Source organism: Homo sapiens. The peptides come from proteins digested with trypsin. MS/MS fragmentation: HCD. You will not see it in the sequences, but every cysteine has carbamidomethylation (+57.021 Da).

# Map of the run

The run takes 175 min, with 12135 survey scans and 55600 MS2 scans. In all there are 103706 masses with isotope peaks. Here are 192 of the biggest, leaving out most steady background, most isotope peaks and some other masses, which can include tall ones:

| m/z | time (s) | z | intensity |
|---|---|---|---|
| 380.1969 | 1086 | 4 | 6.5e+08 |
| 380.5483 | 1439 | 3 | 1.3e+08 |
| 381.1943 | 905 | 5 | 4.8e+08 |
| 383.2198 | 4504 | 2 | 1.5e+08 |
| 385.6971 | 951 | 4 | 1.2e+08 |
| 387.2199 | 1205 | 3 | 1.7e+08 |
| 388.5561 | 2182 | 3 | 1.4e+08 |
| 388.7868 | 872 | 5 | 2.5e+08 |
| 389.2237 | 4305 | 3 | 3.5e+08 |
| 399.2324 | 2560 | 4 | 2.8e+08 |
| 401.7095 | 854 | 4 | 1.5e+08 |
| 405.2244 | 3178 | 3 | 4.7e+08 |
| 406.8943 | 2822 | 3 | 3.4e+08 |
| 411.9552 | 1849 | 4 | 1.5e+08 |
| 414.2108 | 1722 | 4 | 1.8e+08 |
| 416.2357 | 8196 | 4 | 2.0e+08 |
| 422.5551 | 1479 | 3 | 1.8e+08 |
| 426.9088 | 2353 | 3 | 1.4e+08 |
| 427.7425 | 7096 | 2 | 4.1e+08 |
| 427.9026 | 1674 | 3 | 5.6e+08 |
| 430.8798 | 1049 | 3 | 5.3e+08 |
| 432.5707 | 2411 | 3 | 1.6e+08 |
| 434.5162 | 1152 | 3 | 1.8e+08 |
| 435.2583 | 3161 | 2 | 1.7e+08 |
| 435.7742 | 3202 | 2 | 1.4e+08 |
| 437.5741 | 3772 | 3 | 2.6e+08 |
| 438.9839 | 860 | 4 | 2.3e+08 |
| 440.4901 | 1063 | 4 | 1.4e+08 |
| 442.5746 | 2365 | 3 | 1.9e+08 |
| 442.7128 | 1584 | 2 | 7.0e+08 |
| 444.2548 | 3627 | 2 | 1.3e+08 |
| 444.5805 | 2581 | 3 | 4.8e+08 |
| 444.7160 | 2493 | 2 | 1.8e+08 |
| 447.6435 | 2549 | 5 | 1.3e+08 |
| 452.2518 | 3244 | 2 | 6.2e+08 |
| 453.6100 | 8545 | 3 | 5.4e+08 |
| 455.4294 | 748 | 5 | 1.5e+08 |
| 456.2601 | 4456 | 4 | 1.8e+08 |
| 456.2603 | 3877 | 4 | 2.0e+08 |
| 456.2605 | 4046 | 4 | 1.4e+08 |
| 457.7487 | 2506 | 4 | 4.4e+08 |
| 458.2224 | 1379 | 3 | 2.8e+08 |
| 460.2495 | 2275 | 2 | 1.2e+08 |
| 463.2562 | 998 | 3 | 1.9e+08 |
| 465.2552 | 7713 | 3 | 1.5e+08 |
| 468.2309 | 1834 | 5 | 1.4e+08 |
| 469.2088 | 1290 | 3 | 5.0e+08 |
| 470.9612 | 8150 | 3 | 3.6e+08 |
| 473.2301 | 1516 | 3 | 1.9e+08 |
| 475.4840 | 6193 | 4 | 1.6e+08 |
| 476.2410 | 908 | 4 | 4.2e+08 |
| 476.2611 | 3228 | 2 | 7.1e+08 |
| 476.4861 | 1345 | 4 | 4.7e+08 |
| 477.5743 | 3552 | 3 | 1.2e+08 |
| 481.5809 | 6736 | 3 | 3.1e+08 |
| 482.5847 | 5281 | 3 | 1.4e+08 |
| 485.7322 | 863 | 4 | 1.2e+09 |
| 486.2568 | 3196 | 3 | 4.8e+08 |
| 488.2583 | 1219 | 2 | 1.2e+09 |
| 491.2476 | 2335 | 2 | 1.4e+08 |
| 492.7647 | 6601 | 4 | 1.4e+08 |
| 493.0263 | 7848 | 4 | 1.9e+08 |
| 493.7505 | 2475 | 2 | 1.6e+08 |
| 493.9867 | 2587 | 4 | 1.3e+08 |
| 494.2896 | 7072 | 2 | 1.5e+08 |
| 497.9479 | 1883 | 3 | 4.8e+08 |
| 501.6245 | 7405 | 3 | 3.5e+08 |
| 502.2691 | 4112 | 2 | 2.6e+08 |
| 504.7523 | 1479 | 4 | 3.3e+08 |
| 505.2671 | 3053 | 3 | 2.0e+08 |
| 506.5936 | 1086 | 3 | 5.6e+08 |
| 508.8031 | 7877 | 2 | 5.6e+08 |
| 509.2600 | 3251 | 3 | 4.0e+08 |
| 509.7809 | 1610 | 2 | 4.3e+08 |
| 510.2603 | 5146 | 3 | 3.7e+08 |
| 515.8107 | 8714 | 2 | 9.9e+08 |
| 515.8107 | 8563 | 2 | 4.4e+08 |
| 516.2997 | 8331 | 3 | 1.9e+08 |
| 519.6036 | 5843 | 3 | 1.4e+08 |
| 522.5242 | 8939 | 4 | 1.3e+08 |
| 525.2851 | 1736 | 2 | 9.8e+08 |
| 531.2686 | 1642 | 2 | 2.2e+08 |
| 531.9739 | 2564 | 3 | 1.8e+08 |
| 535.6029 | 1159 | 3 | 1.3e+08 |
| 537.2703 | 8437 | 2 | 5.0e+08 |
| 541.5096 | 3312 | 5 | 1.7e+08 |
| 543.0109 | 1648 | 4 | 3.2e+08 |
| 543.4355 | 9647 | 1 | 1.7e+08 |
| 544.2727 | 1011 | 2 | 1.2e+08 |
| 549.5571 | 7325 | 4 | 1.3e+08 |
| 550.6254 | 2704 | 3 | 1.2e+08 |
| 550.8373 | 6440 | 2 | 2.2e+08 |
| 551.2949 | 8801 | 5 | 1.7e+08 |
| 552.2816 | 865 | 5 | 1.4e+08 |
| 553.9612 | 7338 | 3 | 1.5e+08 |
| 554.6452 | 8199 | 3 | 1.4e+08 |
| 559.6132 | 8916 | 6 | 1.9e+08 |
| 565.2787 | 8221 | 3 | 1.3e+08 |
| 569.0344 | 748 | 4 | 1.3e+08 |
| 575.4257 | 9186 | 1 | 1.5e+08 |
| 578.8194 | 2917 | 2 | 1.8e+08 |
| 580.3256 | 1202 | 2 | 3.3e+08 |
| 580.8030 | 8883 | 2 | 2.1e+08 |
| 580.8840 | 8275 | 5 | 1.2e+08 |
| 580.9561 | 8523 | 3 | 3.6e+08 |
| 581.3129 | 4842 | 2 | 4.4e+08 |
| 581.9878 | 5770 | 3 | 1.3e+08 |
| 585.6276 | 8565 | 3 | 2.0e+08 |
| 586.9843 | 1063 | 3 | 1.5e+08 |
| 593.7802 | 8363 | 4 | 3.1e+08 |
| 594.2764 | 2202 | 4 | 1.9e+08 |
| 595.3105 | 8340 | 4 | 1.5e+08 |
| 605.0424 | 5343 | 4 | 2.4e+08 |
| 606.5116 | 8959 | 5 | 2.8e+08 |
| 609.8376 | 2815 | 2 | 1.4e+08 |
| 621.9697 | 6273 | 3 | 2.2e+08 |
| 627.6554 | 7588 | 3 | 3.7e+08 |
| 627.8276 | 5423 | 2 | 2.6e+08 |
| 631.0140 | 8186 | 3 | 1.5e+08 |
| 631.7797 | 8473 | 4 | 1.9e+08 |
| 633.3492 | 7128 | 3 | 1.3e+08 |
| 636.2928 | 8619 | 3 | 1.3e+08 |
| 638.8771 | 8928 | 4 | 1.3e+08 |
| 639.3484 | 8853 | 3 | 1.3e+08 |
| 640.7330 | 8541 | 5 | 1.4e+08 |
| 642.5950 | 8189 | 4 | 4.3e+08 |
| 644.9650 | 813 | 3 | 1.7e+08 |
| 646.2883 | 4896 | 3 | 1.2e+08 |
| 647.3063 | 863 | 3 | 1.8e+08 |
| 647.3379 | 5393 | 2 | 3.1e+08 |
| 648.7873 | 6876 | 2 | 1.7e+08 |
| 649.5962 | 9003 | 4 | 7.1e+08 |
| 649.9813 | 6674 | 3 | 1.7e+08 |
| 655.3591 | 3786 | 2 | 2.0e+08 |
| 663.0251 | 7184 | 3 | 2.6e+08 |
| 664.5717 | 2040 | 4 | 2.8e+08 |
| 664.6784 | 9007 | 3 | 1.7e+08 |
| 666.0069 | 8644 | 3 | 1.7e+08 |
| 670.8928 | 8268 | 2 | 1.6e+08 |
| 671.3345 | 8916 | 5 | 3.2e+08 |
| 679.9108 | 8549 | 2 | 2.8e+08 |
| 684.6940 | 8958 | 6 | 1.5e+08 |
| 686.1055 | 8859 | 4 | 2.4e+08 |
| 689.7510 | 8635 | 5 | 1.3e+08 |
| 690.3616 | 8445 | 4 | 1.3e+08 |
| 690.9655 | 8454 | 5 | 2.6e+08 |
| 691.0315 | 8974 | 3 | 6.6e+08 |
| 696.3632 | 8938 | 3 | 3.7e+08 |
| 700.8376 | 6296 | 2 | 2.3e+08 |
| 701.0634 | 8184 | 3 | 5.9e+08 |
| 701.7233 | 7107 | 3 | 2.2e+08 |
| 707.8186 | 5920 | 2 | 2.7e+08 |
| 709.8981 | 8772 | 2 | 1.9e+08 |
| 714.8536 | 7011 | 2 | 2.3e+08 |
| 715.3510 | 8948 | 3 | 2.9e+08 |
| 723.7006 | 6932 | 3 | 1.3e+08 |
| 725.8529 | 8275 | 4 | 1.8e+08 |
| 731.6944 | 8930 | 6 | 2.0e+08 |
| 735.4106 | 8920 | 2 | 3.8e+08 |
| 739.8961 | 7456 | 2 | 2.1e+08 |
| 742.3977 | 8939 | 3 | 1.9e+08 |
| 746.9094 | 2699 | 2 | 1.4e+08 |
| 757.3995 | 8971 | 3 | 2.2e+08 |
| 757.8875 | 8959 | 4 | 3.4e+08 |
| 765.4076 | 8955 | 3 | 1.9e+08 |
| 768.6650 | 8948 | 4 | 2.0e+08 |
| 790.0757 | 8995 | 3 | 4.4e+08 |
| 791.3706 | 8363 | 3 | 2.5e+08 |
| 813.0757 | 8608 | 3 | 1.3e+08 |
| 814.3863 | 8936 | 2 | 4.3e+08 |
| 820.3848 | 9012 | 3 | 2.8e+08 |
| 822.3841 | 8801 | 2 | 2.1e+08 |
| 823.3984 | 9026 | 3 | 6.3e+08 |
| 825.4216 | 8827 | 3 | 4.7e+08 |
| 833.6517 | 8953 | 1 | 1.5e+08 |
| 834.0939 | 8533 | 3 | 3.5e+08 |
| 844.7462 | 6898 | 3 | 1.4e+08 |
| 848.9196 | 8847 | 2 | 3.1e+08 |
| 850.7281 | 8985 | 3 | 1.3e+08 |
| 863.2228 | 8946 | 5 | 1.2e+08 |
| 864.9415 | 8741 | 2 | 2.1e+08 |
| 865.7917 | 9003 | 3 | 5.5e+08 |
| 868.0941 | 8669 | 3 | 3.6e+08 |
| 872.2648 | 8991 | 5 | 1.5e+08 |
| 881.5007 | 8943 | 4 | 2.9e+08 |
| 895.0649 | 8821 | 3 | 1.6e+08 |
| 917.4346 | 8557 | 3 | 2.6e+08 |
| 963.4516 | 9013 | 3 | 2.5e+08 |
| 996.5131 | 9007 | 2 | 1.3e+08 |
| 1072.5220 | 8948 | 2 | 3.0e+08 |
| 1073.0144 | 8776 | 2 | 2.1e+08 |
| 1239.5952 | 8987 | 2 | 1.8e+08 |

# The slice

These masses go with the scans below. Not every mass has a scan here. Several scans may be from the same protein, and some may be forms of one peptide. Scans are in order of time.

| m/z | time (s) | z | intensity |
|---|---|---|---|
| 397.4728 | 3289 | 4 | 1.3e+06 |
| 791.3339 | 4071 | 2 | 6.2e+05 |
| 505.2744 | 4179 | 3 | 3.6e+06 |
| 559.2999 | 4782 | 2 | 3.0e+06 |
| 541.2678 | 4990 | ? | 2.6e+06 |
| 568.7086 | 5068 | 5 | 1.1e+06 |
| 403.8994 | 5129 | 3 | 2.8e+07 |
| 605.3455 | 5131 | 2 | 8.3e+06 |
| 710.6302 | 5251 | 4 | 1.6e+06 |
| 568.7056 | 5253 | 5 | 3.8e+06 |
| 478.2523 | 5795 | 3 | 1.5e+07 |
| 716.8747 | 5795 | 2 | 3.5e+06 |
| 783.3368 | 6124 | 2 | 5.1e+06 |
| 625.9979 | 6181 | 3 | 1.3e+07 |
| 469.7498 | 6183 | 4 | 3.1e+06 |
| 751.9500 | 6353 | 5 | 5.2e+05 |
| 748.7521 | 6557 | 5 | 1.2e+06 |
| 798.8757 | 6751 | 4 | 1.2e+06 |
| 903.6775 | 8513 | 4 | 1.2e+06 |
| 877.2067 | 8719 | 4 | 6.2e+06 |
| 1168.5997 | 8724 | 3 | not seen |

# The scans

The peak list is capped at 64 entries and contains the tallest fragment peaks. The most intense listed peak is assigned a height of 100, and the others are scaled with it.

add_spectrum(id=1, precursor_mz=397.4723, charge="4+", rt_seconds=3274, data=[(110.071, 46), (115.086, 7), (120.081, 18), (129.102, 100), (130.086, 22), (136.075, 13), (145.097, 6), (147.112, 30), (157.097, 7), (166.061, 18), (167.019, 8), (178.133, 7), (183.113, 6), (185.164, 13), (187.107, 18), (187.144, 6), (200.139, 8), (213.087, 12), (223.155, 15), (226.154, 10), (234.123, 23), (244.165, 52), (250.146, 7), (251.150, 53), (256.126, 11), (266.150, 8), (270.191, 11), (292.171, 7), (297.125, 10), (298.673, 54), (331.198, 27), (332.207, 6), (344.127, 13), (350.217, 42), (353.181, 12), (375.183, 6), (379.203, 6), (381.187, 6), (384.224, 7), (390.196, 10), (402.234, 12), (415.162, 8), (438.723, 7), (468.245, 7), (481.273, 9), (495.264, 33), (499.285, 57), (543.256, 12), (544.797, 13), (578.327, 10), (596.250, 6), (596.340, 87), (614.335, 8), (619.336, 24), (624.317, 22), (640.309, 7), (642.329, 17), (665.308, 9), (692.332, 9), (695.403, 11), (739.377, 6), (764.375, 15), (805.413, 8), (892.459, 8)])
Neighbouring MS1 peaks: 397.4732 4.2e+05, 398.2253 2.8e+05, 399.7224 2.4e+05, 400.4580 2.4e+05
Peptide candidates:
1. VLHPDMAKVPPASPK - 0.99
Fragment annotation: 147.11 (y1), 244.17 (y2), 331.20 (y3), 402.23 (y4), 499.29 (y5), 250.15 (y5++), 596.34 (y6), 298.67 (y6++), 695.40 (y7), 619.34 (y12++), 350.22 (b3), 764.38 (b7), 892.46 (b8), 544.80 (b10++), 129.10 (y1-H2O), 130.09 (y1-NH3), 226.15 (y2-H2O), 157.10 (y3-H2O++), 384.22 (y4-H2O), 481.27 (y5-H2O), 578.33 (y6-H2O), 332.21 (b3-H2O), 185.16 (a2), 200.14 (int AK), 213.09 (int PD), 223.16 (int LH-CO), 251.15 (int LH), 256.13 (int PAS), 266.15 (int PPA), 344.13 (int PDM), 353.18 (int PPAS), 415.16 (int PDMA), 543.26 (int PDMAK), 642.33 (int PDMAKV), 110.07 (H immonium)

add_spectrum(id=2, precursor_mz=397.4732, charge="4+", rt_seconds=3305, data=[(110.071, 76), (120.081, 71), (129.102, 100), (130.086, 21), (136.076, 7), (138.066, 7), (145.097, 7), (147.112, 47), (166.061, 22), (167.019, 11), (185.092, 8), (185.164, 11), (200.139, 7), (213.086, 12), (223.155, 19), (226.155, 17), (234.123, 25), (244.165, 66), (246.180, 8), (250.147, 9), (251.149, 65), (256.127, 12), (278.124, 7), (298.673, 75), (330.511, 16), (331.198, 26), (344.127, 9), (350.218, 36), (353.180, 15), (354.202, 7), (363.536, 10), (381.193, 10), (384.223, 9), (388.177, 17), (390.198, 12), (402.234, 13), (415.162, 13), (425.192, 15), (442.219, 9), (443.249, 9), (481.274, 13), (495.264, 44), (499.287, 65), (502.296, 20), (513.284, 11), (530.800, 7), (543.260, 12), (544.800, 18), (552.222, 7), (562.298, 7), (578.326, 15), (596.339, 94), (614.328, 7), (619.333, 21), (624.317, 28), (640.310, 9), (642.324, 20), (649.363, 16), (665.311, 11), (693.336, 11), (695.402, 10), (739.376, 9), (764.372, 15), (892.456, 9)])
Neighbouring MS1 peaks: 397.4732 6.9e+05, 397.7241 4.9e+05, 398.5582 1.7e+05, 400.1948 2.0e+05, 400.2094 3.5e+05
The same precursor as scan 1. Recurring here: that scan's y3, y4, y5, y5++, y6, y6++, y7 and y12++.
Peptide candidates:
1. VLHPDMAKVPPASPK - 0.99
Fragment annotation: 147.11 (y1), 244.17 (y2), 331.20 (y3), 402.23 (y4), 499.29 (y5), 250.15 (y5++), 596.34 (y6), 298.67 (y6++), 695.40 (y7), 619.33 (y12++), 350.22 (b3), 562.30 (b5), 693.34 (b6), 764.37 (b7), 544.80 (b10++), 363.54 (b10+++), 129.10 (y1-H2O), 130.09 (y1-NH3), 226.16 (y2-H2O), 384.22 (y4-H2O), 481.27 (y5-H2O), 578.33 (y6-H2O), 185.16 (a2), 185.09 (int SP), 200.14 (int AK), 213.09 (int PD), 223.16 (int LH-CO), 251.15 (int LH), 256.13 (int PAS), 344.13 (int PDM), 353.18 (int PPAS), 415.16 (int PDMA), 543.26 (int PDMAK), 642.32 (int PDMAKV), 110.07 (H immonium)

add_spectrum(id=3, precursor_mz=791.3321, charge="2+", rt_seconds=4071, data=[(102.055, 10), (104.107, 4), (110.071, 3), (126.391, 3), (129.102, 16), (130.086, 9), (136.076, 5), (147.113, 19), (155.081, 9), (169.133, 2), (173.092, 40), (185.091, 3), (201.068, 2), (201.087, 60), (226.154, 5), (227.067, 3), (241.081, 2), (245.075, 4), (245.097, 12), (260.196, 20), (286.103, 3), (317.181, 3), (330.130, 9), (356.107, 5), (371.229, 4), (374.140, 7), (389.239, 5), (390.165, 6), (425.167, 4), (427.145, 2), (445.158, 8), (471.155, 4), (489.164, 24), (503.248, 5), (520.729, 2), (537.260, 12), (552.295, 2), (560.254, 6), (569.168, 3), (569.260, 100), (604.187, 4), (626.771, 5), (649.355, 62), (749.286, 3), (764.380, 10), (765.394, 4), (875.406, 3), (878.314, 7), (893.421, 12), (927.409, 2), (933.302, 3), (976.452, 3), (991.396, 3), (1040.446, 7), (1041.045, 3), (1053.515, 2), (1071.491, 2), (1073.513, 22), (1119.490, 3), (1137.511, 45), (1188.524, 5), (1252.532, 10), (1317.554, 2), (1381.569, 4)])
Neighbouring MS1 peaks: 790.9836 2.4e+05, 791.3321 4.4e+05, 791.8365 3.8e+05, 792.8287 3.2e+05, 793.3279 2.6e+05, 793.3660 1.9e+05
Peptide candidates:
1. AEEDPM[+15.9949]EDPYELK - 0.99
Fragment annotation: 147.11 (y1), 260.20 (y2), 389.24 (y3), 552.30 (y4), 649.36 (y5), 764.38 (y6), 893.42 (y7), 1040.45 (y8), 520.73 (y8++), 1137.51 (y9), 569.26 (y9++), 1252.53 (y10), 626.77 (y10++), 1381.57 (y11), 201.09 (b2), 330.13 (b3), 445.16 (b4), 933.30 (b8), 129.10 (y1-H2O), 130.09 (y1-NH3), 371.23 (y3-H2O), 875.41 (y7-H2O), 1073.51 (y9-CH4SO), 1119.49 (y9-H2O), 537.26 (y9-CH4SO++), 560.25 (y9-H2O++), 427.15 (b4-H2O), 173.09 (a2), 227.07 (int ED-H2O), 245.08 (int ED), 245.10 (int PM[+15.9949]), 374.14 (int PM[+15.9949]E), 390.17 (int PYE), 489.16 (int EDPM[+15.9949]), 503.25 (int PYEL), 102.06 (E immonium), 136.08 (Y immonium)

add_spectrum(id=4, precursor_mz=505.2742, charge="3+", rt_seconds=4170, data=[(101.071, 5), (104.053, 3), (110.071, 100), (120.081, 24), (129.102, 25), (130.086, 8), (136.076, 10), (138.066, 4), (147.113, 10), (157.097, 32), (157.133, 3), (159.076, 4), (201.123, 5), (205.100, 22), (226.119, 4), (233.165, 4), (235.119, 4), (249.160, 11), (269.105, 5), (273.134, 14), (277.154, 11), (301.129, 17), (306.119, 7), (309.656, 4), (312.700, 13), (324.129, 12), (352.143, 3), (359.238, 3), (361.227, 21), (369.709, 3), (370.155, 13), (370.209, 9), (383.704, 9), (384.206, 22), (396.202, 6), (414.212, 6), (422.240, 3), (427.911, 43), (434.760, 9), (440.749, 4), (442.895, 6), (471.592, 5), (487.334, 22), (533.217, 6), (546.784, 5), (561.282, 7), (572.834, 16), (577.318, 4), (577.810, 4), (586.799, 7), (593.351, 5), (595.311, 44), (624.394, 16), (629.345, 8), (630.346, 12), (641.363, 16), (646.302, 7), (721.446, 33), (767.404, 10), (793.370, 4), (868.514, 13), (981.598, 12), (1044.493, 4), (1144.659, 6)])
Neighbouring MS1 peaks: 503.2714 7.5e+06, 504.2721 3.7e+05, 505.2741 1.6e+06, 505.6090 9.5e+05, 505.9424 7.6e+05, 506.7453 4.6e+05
Peptide candidates:
1. TMHYIFPHARIK - 0.99
Fragment annotation: 147.11 (y1), 487.33 (y4), 624.39 (y5), 312.70 (y5++), 721.45 (y6), 361.23 (y6++), 868.51 (y7), 434.76 (y7++), 981.60 (y8), 1144.66 (y9), 572.83 (y9++), 641.36 (y10++), 427.91 (y10+++), 471.59 (y11+++), 370.16 (b3), 533.22 (b4), 646.30 (b5), 793.37 (b6), 129.10 (y1-H2O), 130.09 (y1-NH3), 352.14 (b3-H2O), 205.10 (a2), 235.12 (int PH), 249.16 (int YI-CO), 269.11 (int MH), 273.13 (int HY-CO), 277.15 (int YI), 301.13 (int HY), 414.21 (int HYI), 561.28 (int HYIF), 104.05 (M immonium), 110.07 (H immonium), 120.08 (F immonium), 136.08 (Y immonium)

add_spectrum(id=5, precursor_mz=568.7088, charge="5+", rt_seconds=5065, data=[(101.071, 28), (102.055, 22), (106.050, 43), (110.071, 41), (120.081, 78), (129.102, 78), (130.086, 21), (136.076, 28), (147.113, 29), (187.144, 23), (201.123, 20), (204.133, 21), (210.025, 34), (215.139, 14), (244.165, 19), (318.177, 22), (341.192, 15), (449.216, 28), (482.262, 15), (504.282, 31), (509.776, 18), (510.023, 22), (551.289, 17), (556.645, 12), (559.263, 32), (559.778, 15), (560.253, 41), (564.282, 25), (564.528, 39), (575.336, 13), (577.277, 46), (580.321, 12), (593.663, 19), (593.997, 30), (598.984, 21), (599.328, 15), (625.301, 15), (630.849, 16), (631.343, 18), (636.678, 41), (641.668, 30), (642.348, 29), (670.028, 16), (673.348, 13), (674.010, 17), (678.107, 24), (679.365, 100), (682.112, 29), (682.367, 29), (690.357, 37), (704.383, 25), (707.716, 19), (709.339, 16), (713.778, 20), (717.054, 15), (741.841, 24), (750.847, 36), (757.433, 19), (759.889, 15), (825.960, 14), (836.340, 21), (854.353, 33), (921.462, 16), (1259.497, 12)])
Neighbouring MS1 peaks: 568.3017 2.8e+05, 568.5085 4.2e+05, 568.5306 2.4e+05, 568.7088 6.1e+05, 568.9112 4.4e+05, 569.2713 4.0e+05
Peptide candidates:
1. LPERLVHSRPLSQHQEQIIQMNGK with an M+1 precursor - 0.90
Fragment annotation: 147.11 (y1), 204.13 (y2), 318.18 (y3), 449.22 (y4), 577.28 (y5), 690.36 (y6), 757.43 (b13++), 825.96 (b14++), 593.66 (b15+++), 636.68 (b16+++), 679.37 (b17+++), 717.05 (b18+++), 129.10 (y1-H2O), 130.09 (y1-NH3), 560.25 (y5-NH3), 341.19 (int SRP), 101.07 (Q immonium), 102.06 (E immonium), 110.07 (H immonium), 594.00 (b15+++ isotope)

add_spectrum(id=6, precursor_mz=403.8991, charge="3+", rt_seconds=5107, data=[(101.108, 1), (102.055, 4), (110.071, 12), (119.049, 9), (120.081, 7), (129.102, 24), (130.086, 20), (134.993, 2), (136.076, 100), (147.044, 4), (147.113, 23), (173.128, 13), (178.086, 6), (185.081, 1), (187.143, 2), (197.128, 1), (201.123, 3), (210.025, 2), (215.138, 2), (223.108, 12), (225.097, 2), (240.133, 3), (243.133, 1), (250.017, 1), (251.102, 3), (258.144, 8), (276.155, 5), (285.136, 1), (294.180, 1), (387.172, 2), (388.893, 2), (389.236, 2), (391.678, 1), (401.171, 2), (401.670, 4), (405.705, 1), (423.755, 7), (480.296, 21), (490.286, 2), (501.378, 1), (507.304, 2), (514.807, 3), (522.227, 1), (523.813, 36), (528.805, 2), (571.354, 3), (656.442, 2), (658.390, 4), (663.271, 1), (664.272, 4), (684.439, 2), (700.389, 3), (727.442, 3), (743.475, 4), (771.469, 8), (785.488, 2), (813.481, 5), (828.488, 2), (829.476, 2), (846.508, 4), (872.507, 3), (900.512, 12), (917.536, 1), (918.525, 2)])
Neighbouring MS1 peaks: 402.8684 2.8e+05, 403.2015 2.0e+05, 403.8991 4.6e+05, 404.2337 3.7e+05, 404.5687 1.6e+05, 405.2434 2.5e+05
Peptide candidates:
1. YSISRLTLEK - 0.99
Fragment annotation: 147.11 (y1), 276.16 (y2), 389.24 (y3), 490.29 (y4), 846.51 (y7), 423.76 (y7++), 480.30 (y8++), 523.81 (y9++), 251.10 (b2), 129.10 (y1-H2O), 130.09 (y1-NH3), 258.14 (y2-H2O), 828.49 (y7-H2O), 829.48 (y7-NH3), 514.81 (y9-H2O++), 223.11 (a2), 173.13 (int SI-CO), 187.14 (int LT-CO), 197.13 (int LT-H2O), 201.12 (int SI), 215.14 (int LT), 243.13 (int LE), 101.11 (K immonium), 102.06 (E immonium), 136.08 (Y immonium)

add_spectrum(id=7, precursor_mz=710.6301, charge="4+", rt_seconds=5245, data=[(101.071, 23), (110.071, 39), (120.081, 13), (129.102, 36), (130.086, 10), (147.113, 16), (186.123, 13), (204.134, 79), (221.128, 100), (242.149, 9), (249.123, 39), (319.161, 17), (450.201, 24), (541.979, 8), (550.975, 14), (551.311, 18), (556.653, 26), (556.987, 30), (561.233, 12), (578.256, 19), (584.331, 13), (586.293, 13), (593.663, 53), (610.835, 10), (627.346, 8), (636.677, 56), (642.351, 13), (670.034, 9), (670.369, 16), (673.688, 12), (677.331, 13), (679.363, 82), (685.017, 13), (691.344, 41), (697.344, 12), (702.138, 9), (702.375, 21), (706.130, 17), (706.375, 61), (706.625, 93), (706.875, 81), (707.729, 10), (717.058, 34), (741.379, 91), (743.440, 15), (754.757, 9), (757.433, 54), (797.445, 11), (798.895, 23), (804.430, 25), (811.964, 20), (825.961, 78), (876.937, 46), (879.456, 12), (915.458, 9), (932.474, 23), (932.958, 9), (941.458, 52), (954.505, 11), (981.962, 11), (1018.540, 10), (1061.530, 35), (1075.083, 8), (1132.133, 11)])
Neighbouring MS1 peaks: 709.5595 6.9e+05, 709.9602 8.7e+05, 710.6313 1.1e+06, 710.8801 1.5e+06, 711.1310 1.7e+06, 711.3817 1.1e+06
Peptide candidates:
1. LPERLVHSRPLSQHQEQIIQMN[+0.9840]GK - 0.90
Fragment annotation: 147.11 (y1), 204.13 (y2), 319.16 (y3), 450.20 (y4), 578.26 (y5), 691.34 (y6), 804.43 (y7), 1061.53 (y9), 757.43 (b13++), 825.96 (b14++), 550.98 (b14+++), 593.66 (b15+++), 954.51 (b16++), 636.68 (b16+++), 1018.54 (b17++), 679.36 (b17+++), 1075.08 (b18++), 717.06 (b18+++), 754.76 (b19+++), 797.45 (b20+++), 879.46 (b22+++), 129.10 (y1-H2O), 130.09 (y1-NH3), 186.12 (y2-H2O), 561.23 (y5-NH3), 915.46 (y8-NH3), 586.29 (y10-H2O++), 706.13 (precursor-H2O++++), 706.38 (precursor-NH3++++), 242.15 (int QI), 101.07 (Q immonium), 110.07 (H immonium), 551.31 (b14+++ isotope), 706.63 (precursor-NH3++++ isotope), 706.88 (precursor-NH3++++ 2nd isotope)

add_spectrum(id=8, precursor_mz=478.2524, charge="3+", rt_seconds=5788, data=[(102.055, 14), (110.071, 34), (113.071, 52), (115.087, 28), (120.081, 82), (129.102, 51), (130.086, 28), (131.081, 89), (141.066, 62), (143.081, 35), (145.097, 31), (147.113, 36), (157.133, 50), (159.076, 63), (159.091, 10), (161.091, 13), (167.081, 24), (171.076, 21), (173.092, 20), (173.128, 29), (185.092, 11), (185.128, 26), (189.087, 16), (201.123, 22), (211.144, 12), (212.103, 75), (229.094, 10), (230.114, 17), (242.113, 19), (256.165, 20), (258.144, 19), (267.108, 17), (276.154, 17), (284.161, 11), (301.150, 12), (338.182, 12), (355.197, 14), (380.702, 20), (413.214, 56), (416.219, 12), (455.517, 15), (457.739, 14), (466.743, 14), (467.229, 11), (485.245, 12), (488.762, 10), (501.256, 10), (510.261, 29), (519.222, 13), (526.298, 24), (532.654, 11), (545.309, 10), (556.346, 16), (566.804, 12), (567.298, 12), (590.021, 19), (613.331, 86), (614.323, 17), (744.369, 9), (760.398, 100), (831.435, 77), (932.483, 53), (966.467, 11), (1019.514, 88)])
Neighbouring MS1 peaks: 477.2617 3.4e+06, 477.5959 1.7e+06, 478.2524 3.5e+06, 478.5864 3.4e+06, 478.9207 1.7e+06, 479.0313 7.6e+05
Peptide candidates:
1. GTAALSTAFSLHEK - 0.99
Fragment annotation: 147.11 (y1), 276.15 (y2), 413.21 (y3), 526.30 (y4), 613.33 (y5), 760.40 (y6), 380.70 (y6++), 831.44 (y7), 416.22 (y7++), 932.48 (y8), 466.74 (y8++), 1019.51 (y9), 510.26 (y9++), 566.80 (y10++), 159.08 (b2), 230.11 (b3), 301.15 (b4), 129.10 (y1-H2O), 130.09 (y1-NH3), 258.14 (y2-H2O), 457.74 (y8-H2O++), 501.26 (y9-H2O++), 141.07 (b2-H2O), 212.10 (b3-H2O), 131.08 (a2), 115.09 (int AA-CO), 143.08 (int AA), 145.10 (int TA-CO), 157.13 (int AL-CO), 161.09 (int ST-CO), 171.08 (int ST-H2O), 173.09 (int TA), 173.13 (int LS-CO), 185.13 (int AL), 189.09 (int ST), 201.12 (int LS), 256.17 (int AAL), 267.11 (int HE), 338.18 (int SLH), 102.06 (E immonium), 110.07 (H immonium), 120.08 (F immonium)

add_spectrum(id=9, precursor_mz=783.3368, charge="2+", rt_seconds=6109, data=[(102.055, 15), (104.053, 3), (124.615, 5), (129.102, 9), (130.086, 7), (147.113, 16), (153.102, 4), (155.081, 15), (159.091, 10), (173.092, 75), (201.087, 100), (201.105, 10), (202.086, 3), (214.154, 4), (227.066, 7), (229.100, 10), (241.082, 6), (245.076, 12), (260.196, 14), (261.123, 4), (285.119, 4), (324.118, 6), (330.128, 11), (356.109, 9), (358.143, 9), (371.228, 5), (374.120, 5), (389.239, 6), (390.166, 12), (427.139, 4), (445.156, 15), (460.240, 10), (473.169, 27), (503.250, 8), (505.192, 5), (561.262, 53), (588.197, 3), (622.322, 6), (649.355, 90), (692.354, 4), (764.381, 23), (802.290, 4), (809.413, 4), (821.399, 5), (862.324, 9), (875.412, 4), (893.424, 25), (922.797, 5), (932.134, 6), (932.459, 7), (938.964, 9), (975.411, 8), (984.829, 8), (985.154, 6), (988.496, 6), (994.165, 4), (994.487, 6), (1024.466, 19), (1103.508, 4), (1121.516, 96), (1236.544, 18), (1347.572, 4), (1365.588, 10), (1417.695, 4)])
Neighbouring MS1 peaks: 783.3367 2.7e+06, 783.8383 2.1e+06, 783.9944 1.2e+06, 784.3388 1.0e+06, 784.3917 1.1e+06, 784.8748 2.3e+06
Compared with scan 3, this peptide measures about 15.99 Da lighter. Shared peaks include that scan's b3, b4, y1, y2, y3, y5, y6 and y7. Moved by the same mass, divided by the ion's charge: that scan's y8 to 1024.47, y9 to 1121.52, y9++ to 561.26, y10 to 1236.54, y11 to 1365.59.
Peptide candidates:
1. AEEDPMEDPYELK - 0.99
Fragment annotation: 147.11 (y1), 260.20 (y2), 389.24 (y3), 649.36 (y5), 764.38 (y6), 893.42 (y7), 1024.47 (y8), 1121.52 (y9), 561.26 (y9++), 1236.54 (y10), 1365.59 (y11), 201.09 (b2), 330.13 (b3), 445.16 (b4), 802.29 (b7), 129.10 (y1-H2O), 130.09 (y1-NH3), 371.23 (y3-H2O), 875.41 (y7-H2O), 1103.51 (y9-H2O), 1347.57 (y11-H2O), 173.09 (a2), 201.11 (int PM-CO), 227.07 (int ED-H2O), 229.10 (int PM), 245.08 (int ED), 261.12 (int PY), 356.11 (int EED-H2O), 358.14 (int PME), 374.12 (int EED), 390.17 (int PYE), 473.17 (int EDPM), 503.25 (int PYEL), 505.19 (int EDPY), 102.06 (E immonium), 104.05 (M immonium)

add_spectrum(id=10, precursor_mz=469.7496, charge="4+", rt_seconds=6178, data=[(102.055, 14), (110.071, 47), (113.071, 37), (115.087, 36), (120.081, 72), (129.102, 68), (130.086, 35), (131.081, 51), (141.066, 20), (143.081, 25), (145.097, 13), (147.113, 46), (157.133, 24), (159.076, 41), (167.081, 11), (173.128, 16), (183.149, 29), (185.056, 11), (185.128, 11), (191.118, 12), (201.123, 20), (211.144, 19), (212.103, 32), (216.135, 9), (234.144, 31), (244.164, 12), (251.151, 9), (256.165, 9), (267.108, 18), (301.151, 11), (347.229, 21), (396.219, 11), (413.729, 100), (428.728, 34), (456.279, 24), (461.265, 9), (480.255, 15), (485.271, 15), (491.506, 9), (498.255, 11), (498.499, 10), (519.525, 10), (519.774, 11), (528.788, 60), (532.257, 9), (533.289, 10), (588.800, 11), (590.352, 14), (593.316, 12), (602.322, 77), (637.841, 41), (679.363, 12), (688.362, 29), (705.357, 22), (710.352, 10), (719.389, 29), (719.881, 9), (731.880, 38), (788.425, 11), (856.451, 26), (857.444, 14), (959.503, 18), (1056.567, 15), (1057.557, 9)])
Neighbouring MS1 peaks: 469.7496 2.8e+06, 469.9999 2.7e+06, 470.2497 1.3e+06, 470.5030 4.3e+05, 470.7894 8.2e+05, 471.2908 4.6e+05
Compared with scan 8, the neutral mass is about 443.23 Da heavier. The peaks in common include that scan's b2, b4 and y1. Moved by the same mass, divided by the ion's charge: that scan's y2 to 719.39 (y6 here), y3 to 856.45 (y7 here), y5 to 1056.57 (y9 here), y7++ to 637.84 (y11++ here), y8++ to 688.36 (y12++ here).
Peptide candidates:
1. GTAALSTAFSLHEKDLSK - 0.99
Fragment annotation: 147.11 (y1), 234.14 (y2), 347.23 (y3), 590.35 (y5), 719.39 (y6), 856.45 (y7), 428.73 (y7++), 485.27 (y8++), 1056.57 (y9), 528.79 (y9++), 637.84 (y11++), 688.36 (y12++), 731.88 (y13++), 788.43 (y14++), 159.08 (b2), 301.15 (b4), 129.10 (y1-H2O), 130.09 (y1-NH3), 216.14 (y2-H2O), 593.32 (y10-H2O++), 679.36 (y12-H2O++), 141.07 (b2-H2O), 212.10 (b3-H2O), 131.08 (a2), 115.09 (int AA-CO), 143.08 (int AA), 157.13 (int AL-CO), 173.13 (int LS-CO), 185.13 (int AL), 201.12 (int LS), 251.15 (int LH), 256.17 (int AAL), 267.11 (int HE), 102.06 (E immonium), 110.07 (H immonium), 120.08 (F immonium)

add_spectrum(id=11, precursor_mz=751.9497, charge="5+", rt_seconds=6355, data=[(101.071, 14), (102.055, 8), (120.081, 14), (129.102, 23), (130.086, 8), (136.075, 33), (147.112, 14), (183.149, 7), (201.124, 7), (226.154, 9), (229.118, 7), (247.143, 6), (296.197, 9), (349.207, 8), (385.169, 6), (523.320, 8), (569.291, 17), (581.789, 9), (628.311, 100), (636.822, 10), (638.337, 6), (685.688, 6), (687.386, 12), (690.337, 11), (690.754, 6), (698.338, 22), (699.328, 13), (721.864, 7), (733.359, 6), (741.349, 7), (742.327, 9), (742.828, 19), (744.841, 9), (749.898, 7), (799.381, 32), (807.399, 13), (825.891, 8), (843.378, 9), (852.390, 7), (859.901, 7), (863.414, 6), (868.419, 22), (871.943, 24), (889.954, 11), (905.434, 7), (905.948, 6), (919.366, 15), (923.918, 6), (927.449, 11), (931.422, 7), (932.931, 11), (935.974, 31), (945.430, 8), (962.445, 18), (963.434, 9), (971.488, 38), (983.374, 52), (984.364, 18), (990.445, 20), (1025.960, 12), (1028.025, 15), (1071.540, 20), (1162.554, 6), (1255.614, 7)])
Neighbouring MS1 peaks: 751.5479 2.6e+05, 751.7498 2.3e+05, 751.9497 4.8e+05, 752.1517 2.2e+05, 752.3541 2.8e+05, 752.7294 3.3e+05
Peptide candidates:
1. MMQRSM[+15.9949]SDPKPLSPTADESSRAPFQYTEGYTTK with an M+2 precursor - 0.35
2. M[+15.9949]MQRSMSDPKPLSPTADESSRAPFQYTEGYTTK with an M+2 precursor - 0.30
3. MM[+15.9949]QRSMSDPKPLSPTADESSRAPFQYTEGYTTK with an M+2 precursor - 0.25
The peaks do not settle the modification site.
Fragment annotation, taking the likeliest candidate: 147.11 (y1), 349.21 (y3), 569.29 (y5), 698.34 (y6), 799.38 (y7), 962.45 (y8), 868.42 (y15++), 932.93 (y16++), 990.45 (y17++), 1025.96 (y18++), 983.37 (b8), 852.39 (b15++), 945.43 (b17++), 931.42 (b25+++), 129.10 (y1-H2O), 130.09 (y1-NH3), 859.90 (y15-NH3++), 923.92 (y16-H2O++), 919.37 (b8-CH4SO), 744.84 (b13-NH3++), 843.38 (b15-H2O++), 385.17 (int PTAD), 523.32 (int PKPLS), 101.07 (Q immonium), 102.06 (E immonium), 120.08 (F immonium), 136.08 (Y immonium)

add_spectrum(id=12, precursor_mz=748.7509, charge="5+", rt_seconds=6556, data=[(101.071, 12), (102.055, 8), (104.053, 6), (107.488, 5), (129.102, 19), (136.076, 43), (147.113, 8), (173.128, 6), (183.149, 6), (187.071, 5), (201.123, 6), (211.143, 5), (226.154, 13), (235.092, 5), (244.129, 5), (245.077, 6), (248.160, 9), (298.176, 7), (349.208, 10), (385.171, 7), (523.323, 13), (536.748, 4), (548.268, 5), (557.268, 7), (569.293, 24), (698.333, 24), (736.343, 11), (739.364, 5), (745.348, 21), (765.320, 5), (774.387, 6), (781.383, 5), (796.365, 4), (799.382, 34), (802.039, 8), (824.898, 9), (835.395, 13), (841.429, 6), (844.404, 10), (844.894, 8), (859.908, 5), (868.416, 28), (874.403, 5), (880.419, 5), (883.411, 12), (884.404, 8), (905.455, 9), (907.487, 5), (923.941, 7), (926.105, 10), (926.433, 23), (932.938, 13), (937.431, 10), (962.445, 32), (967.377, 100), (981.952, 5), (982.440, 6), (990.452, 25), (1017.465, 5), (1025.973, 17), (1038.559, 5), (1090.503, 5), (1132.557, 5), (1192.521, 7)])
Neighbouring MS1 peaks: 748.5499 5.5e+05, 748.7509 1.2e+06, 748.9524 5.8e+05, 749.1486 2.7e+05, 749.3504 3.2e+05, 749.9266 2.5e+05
Peptide candidates:
1. MMQRSMSDPKPLSPTADESSRAPFQYTEGYTTK with an M+2 precursor - 0.99
Fragment annotation: 147.11 (y1), 248.16 (y2), 349.21 (y3), 569.29 (y5), 698.33 (y6), 799.38 (y7), 962.45 (y8), 1090.50 (y9), 781.38 (y13++), 824.90 (y14++), 868.42 (y15++), 932.94 (y16++), 990.45 (y17++), 1025.97 (y18++), 765.32 (b6), 967.38 (b8), 1192.52 (b10), 745.35 (b13++), 844.40 (b15++), 937.43 (b17++), 802.04 (b22+++), 883.41 (b24+++), 926.11 (b25+++), 129.10 (y1-H2O), 536.75 (y9-H2O++), 859.91 (y15-NH3++), 923.94 (y16-H2O++), 1017.47 (y18-NH3++), 245.08 (b2-H2O), 736.34 (b13-H2O++), 835.40 (b15-H2O++), 235.09 (a2), 173.13 (int LS-CO), 183.15 (int PL-CO), 187.07 (int AD), 201.12 (int LS), 211.14 (int PL), 226.15 (int PK), 298.18 (int PLS), 385.17 (int PTAD), 523.32 (int PKPLS), 101.07 (Q immonium), 102.06 (E immonium), 104.05 (M immonium), 136.08 (Y immonium), 926.43 (b25+++ isotope)

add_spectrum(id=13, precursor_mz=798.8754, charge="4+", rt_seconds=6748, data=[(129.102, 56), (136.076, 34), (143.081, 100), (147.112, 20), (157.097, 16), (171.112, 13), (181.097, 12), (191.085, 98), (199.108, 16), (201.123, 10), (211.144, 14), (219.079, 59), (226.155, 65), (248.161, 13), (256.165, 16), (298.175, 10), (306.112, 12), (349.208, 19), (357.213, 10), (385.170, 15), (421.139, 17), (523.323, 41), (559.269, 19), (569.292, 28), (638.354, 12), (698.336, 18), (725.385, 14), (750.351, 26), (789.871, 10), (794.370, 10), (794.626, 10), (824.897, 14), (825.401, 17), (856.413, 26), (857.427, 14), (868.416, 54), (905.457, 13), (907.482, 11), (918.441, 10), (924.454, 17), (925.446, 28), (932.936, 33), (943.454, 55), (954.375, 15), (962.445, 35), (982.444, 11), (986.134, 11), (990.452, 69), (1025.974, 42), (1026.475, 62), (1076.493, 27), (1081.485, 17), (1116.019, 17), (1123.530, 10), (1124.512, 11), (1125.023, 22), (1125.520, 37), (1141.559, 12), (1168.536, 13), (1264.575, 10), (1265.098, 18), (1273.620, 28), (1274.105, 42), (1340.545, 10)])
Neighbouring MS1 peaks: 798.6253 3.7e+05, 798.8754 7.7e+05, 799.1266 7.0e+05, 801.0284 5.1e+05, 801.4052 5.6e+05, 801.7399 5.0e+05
Peptide candidates:
1. SMSDPKPLSPTADESSRAPFQYTEGYTTK with an M+1 precursor - 0.99
Fragment annotation: 147.11 (y1), 248.16 (y2), 349.21 (y3), 569.29 (y5), 698.34 (y6), 962.45 (y8), 824.90 (y14++), 868.42 (y15++), 932.94 (y16++), 990.45 (y17++), 1025.97 (y18++), 1076.49 (y19++), 1125.02 (y20++), 750.35 (y20+++), 1168.54 (y21++), 924.45 (y25+++), 219.08 (b2), 306.11 (b3), 421.14 (b4), 943.45 (b9), 1141.56 (b11), 129.10 (y1-H2O), 1116.02 (y20-H2O++), 1265.10 (y23-NH3++), 925.45 (b9-H2O), 191.09 (a2), 794.37 (precursor-NH3++++), 171.11 (int PT-CO), 181.10 (int PT-H2O), 199.11 (int PT), 201.12 (int LS), 211.14 (int PL), 226.16 (int PK), 298.18 (int PLS), 385.17 (int PTAD), 523.32 (int PKPLS), 136.08 (Y immonium), 794.63 (precursor-NH3++++ isotope), 825.40 (y14++ isotope), 1026.48 (y18++ isotope), 1125.52 (y20++ isotope)

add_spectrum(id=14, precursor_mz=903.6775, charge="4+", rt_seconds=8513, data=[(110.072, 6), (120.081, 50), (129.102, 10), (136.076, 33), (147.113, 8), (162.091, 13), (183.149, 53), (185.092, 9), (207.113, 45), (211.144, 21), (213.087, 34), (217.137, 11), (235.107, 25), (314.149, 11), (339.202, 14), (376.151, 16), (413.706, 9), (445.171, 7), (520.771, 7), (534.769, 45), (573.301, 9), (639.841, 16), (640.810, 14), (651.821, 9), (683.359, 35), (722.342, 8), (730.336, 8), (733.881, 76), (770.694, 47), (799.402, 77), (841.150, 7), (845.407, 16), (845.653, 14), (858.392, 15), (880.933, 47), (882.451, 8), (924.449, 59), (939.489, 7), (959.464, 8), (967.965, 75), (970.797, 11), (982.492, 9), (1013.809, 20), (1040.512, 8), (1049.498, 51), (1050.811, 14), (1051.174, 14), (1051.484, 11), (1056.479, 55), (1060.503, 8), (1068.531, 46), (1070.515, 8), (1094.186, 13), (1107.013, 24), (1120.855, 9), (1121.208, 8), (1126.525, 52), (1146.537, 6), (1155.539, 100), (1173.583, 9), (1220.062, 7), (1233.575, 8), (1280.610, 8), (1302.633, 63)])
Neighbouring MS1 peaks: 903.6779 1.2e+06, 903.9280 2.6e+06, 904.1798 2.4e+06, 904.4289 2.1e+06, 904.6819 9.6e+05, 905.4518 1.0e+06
Peptide candidates:
1. FSPIQESRDLEPDYSSYMTSSTSSIGGISSRAR - 0.99
Fragment annotation: 639.84 (y13++), 683.36 (y14++), 733.88 (y15++), 799.40 (y16++), 880.93 (y17++), 924.45 (y18++), 967.97 (y19++), 1049.50 (y20++), 1107.01 (y21++), 1155.54 (y22++), 770.69 (y22+++), 1220.06 (y23++), 970.80 (y27+++), 1013.81 (y28+++), 1056.48 (y29+++), 1094.19 (y30+++), 1126.53 (y31+++), 235.11 (b2), 573.30 (b5), 1060.50 (b9), 1173.58 (b10), 1302.63 (b11), 651.82 (b11++), 1146.54 (b32+++), 314.15 (b3-H2O), 207.11 (a2), 183.15 (int PI-CO), 185.09 (int SP), 211.14 (int PI), 213.09 (int PD), 339.20 (int PIQ), 376.15 (int PDY), 120.08 (F immonium), 136.08 (Y immonium)

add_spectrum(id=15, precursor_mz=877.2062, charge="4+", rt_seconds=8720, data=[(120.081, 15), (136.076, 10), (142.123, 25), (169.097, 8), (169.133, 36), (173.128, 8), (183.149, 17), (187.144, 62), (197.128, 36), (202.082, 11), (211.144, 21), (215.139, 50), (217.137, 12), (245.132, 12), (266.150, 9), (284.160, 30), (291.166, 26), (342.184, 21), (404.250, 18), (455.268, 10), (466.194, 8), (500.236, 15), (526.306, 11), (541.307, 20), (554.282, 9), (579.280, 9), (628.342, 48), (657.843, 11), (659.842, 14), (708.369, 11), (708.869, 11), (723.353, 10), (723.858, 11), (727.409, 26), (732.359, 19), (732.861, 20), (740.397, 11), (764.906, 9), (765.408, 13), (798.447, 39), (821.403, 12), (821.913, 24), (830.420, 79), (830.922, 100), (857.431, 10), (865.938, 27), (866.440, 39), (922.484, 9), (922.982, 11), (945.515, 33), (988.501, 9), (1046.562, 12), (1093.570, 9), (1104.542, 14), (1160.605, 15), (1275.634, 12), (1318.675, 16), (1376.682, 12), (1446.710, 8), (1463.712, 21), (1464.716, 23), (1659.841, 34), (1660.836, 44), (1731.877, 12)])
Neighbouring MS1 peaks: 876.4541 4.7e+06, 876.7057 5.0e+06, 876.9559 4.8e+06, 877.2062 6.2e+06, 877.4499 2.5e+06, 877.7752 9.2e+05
Peptide candidates:
1. ITSNYEVIRNQPLMIAPVSTDNTFAVSHLGSK with an M+3 precursor - 0.98
Fragment annotation: 291.17 (y3), 404.25 (y4), 541.31 (y5), 628.34 (y6), 727.41 (y7), 798.45 (y8), 945.52 (y9), 1046.56 (y10), 1160.61 (y11), 1275.63 (y12), 1376.68 (y13), 1463.71 (y14), 732.36 (y14++), 865.94 (y17++), 215.14 (b2), 579.28 (b5), 1318.68 (b11), 659.84 (b11++), 708.37 (b12++), 764.91 (b13++), 1659.84 (b14), 922.48 (b16++), 723.35 (y14-H2O++), 857.43 (y17-NH3++), 197.13 (b2-H2O), 284.16 (b3-H2O), 821.91 (b14-NH3++), 187.14 (a2), 169.10 (int AP), 183.15 (int PL-CO), 202.08 (int SN), 211.14 (int PL), 217.14 (int LM-CO), 245.13 (int LM), 342.18 (int PLM), 455.27 (int PLMI), 466.19 (int TSNY), 500.24 (int PVSTD), 526.31 (int PLMIA), 120.08 (F immonium), 136.08 (Y immonium), 708.87 (b12++ isotope), 723.86 (y14-H2O++ isotope), 732.86 (y14++ isotope), 765.41 (b13++ isotope), 866.44 (y17++ isotope), 922.98 (b16++ isotope), 1464.72 (y14 isotope), 1660.84 (b14 isotope)

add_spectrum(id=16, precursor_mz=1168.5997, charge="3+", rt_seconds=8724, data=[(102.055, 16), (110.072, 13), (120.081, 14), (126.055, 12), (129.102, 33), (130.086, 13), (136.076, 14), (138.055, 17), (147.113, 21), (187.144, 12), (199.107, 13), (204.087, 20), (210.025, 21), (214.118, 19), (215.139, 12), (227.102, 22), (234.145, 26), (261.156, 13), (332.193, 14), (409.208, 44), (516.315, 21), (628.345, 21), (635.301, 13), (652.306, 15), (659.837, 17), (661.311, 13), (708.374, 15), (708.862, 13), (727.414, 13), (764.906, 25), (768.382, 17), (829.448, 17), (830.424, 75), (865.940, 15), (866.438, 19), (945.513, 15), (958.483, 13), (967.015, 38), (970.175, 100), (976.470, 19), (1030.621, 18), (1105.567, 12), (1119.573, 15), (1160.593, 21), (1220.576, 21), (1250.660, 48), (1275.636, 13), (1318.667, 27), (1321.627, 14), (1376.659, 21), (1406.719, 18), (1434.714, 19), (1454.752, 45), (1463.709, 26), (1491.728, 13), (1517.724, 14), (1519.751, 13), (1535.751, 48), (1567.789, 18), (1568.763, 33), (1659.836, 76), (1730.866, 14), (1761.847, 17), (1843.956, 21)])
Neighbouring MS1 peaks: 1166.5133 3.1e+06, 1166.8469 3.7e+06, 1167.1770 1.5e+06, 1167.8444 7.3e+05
Peptide candidates:
1. ITSNYEVIRNQPLMIAPVSTDNTFAVSHLGSK with an M+1 precursor - 0.99
Fragment annotation: 147.11 (y1), 234.15 (y2), 628.35 (y6), 727.41 (y7), 945.51 (y9), 1160.59 (y11), 1275.64 (y12), 1376.66 (y13), 1463.71 (y14), 1730.87 (y17), 865.94 (y17++), 215.14 (b2), 1318.67 (b11), 659.84 (b11++), 708.37 (b12++), 764.91 (b13++), 1659.84 (b14), 830.42 (b14++), 1843.96 (b16), 129.10 (y1-H2O), 130.09 (y1-NH3), 1105.57 (b20-H2O++), 187.14 (a2), 102.06 (E immonium), 110.07 (H immonium), 120.08 (F immonium), 136.08 (Y immonium), 866.44 (y17++ isotope)

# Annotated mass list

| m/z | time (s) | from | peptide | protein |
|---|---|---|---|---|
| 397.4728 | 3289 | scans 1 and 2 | VLHPDMAKVPPASPK | PCLO |
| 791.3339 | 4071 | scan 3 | AEEDPM[+15.9949]EDPYELK | PCLO |
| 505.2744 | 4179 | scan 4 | TMHYIFPHARIK | PCLO |
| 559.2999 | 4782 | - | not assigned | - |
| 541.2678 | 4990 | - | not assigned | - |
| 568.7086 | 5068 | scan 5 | LPERLVHSRPLSQHQEQIIQMNGK with an M+1 precursor | PCLO |
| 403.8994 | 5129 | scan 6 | YSISRLTLEK | PCLO |
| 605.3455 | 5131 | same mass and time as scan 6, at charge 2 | YSISRLTLEK | PCLO |
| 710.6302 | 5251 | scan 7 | LPERLVHSRPLSQHQEQIIQMN[+0.9840]GK | PCLO |
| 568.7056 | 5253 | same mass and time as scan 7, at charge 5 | LPERLVHSRPLSQHQEQIIQMN[+0.9840]GK | PCLO |
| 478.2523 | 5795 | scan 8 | GTAALSTAFSLHEK | PCLO |
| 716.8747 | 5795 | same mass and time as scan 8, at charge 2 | GTAALSTAFSLHEK | PCLO |
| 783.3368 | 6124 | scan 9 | AEEDPMEDPYELK | PCLO |
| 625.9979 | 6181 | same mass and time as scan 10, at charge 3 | GTAALSTAFSLHEKDLSK | PCLO |
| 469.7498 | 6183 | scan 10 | GTAALSTAFSLHEKDLSK | PCLO |
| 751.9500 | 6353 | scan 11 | MMQRSM[+15.9949]SDPKPLSPTADESSRAPFQYTEGYTTK with an M+2 precursor (site uncertain) | PCLO |
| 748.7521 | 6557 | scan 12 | MMQRSMSDPKPLSPTADESSRAPFQYTEGYTTK with an M+2 precursor | PCLO |
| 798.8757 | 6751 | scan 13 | SMSDPKPLSPTADESSRAPFQYTEGYTTK with an M+1 precursor | PCLO |
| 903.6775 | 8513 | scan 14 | FSPIQESRDLEPDYSSYMTSSTSSIGGISSRAR | PCLO |
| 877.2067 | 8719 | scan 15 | ITSNYEVIRNQPLMIAPVSTDNTFAVSHLGSK with an M+3 precursor | PCLO |
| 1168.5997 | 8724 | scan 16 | ITSNYEVIRNQPLMIAPVSTDNTFAVSHLGSK with an M+1 precursor | PCLO |

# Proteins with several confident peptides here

- Scans 1, 2, 3, 4, 5, 6, 7, 8, 9, 10, 11, 12, 13, 14, 15 and 16: 11 peptides of Protein piccolo (PCLO, Q9Y6V0). These scans cover residues 3656-3670, 3674-3706, 3974-4005, 4058-4075, 4110-4122, 4164-4173, 4203-4235 and 4463-4498 of its 5142 residues.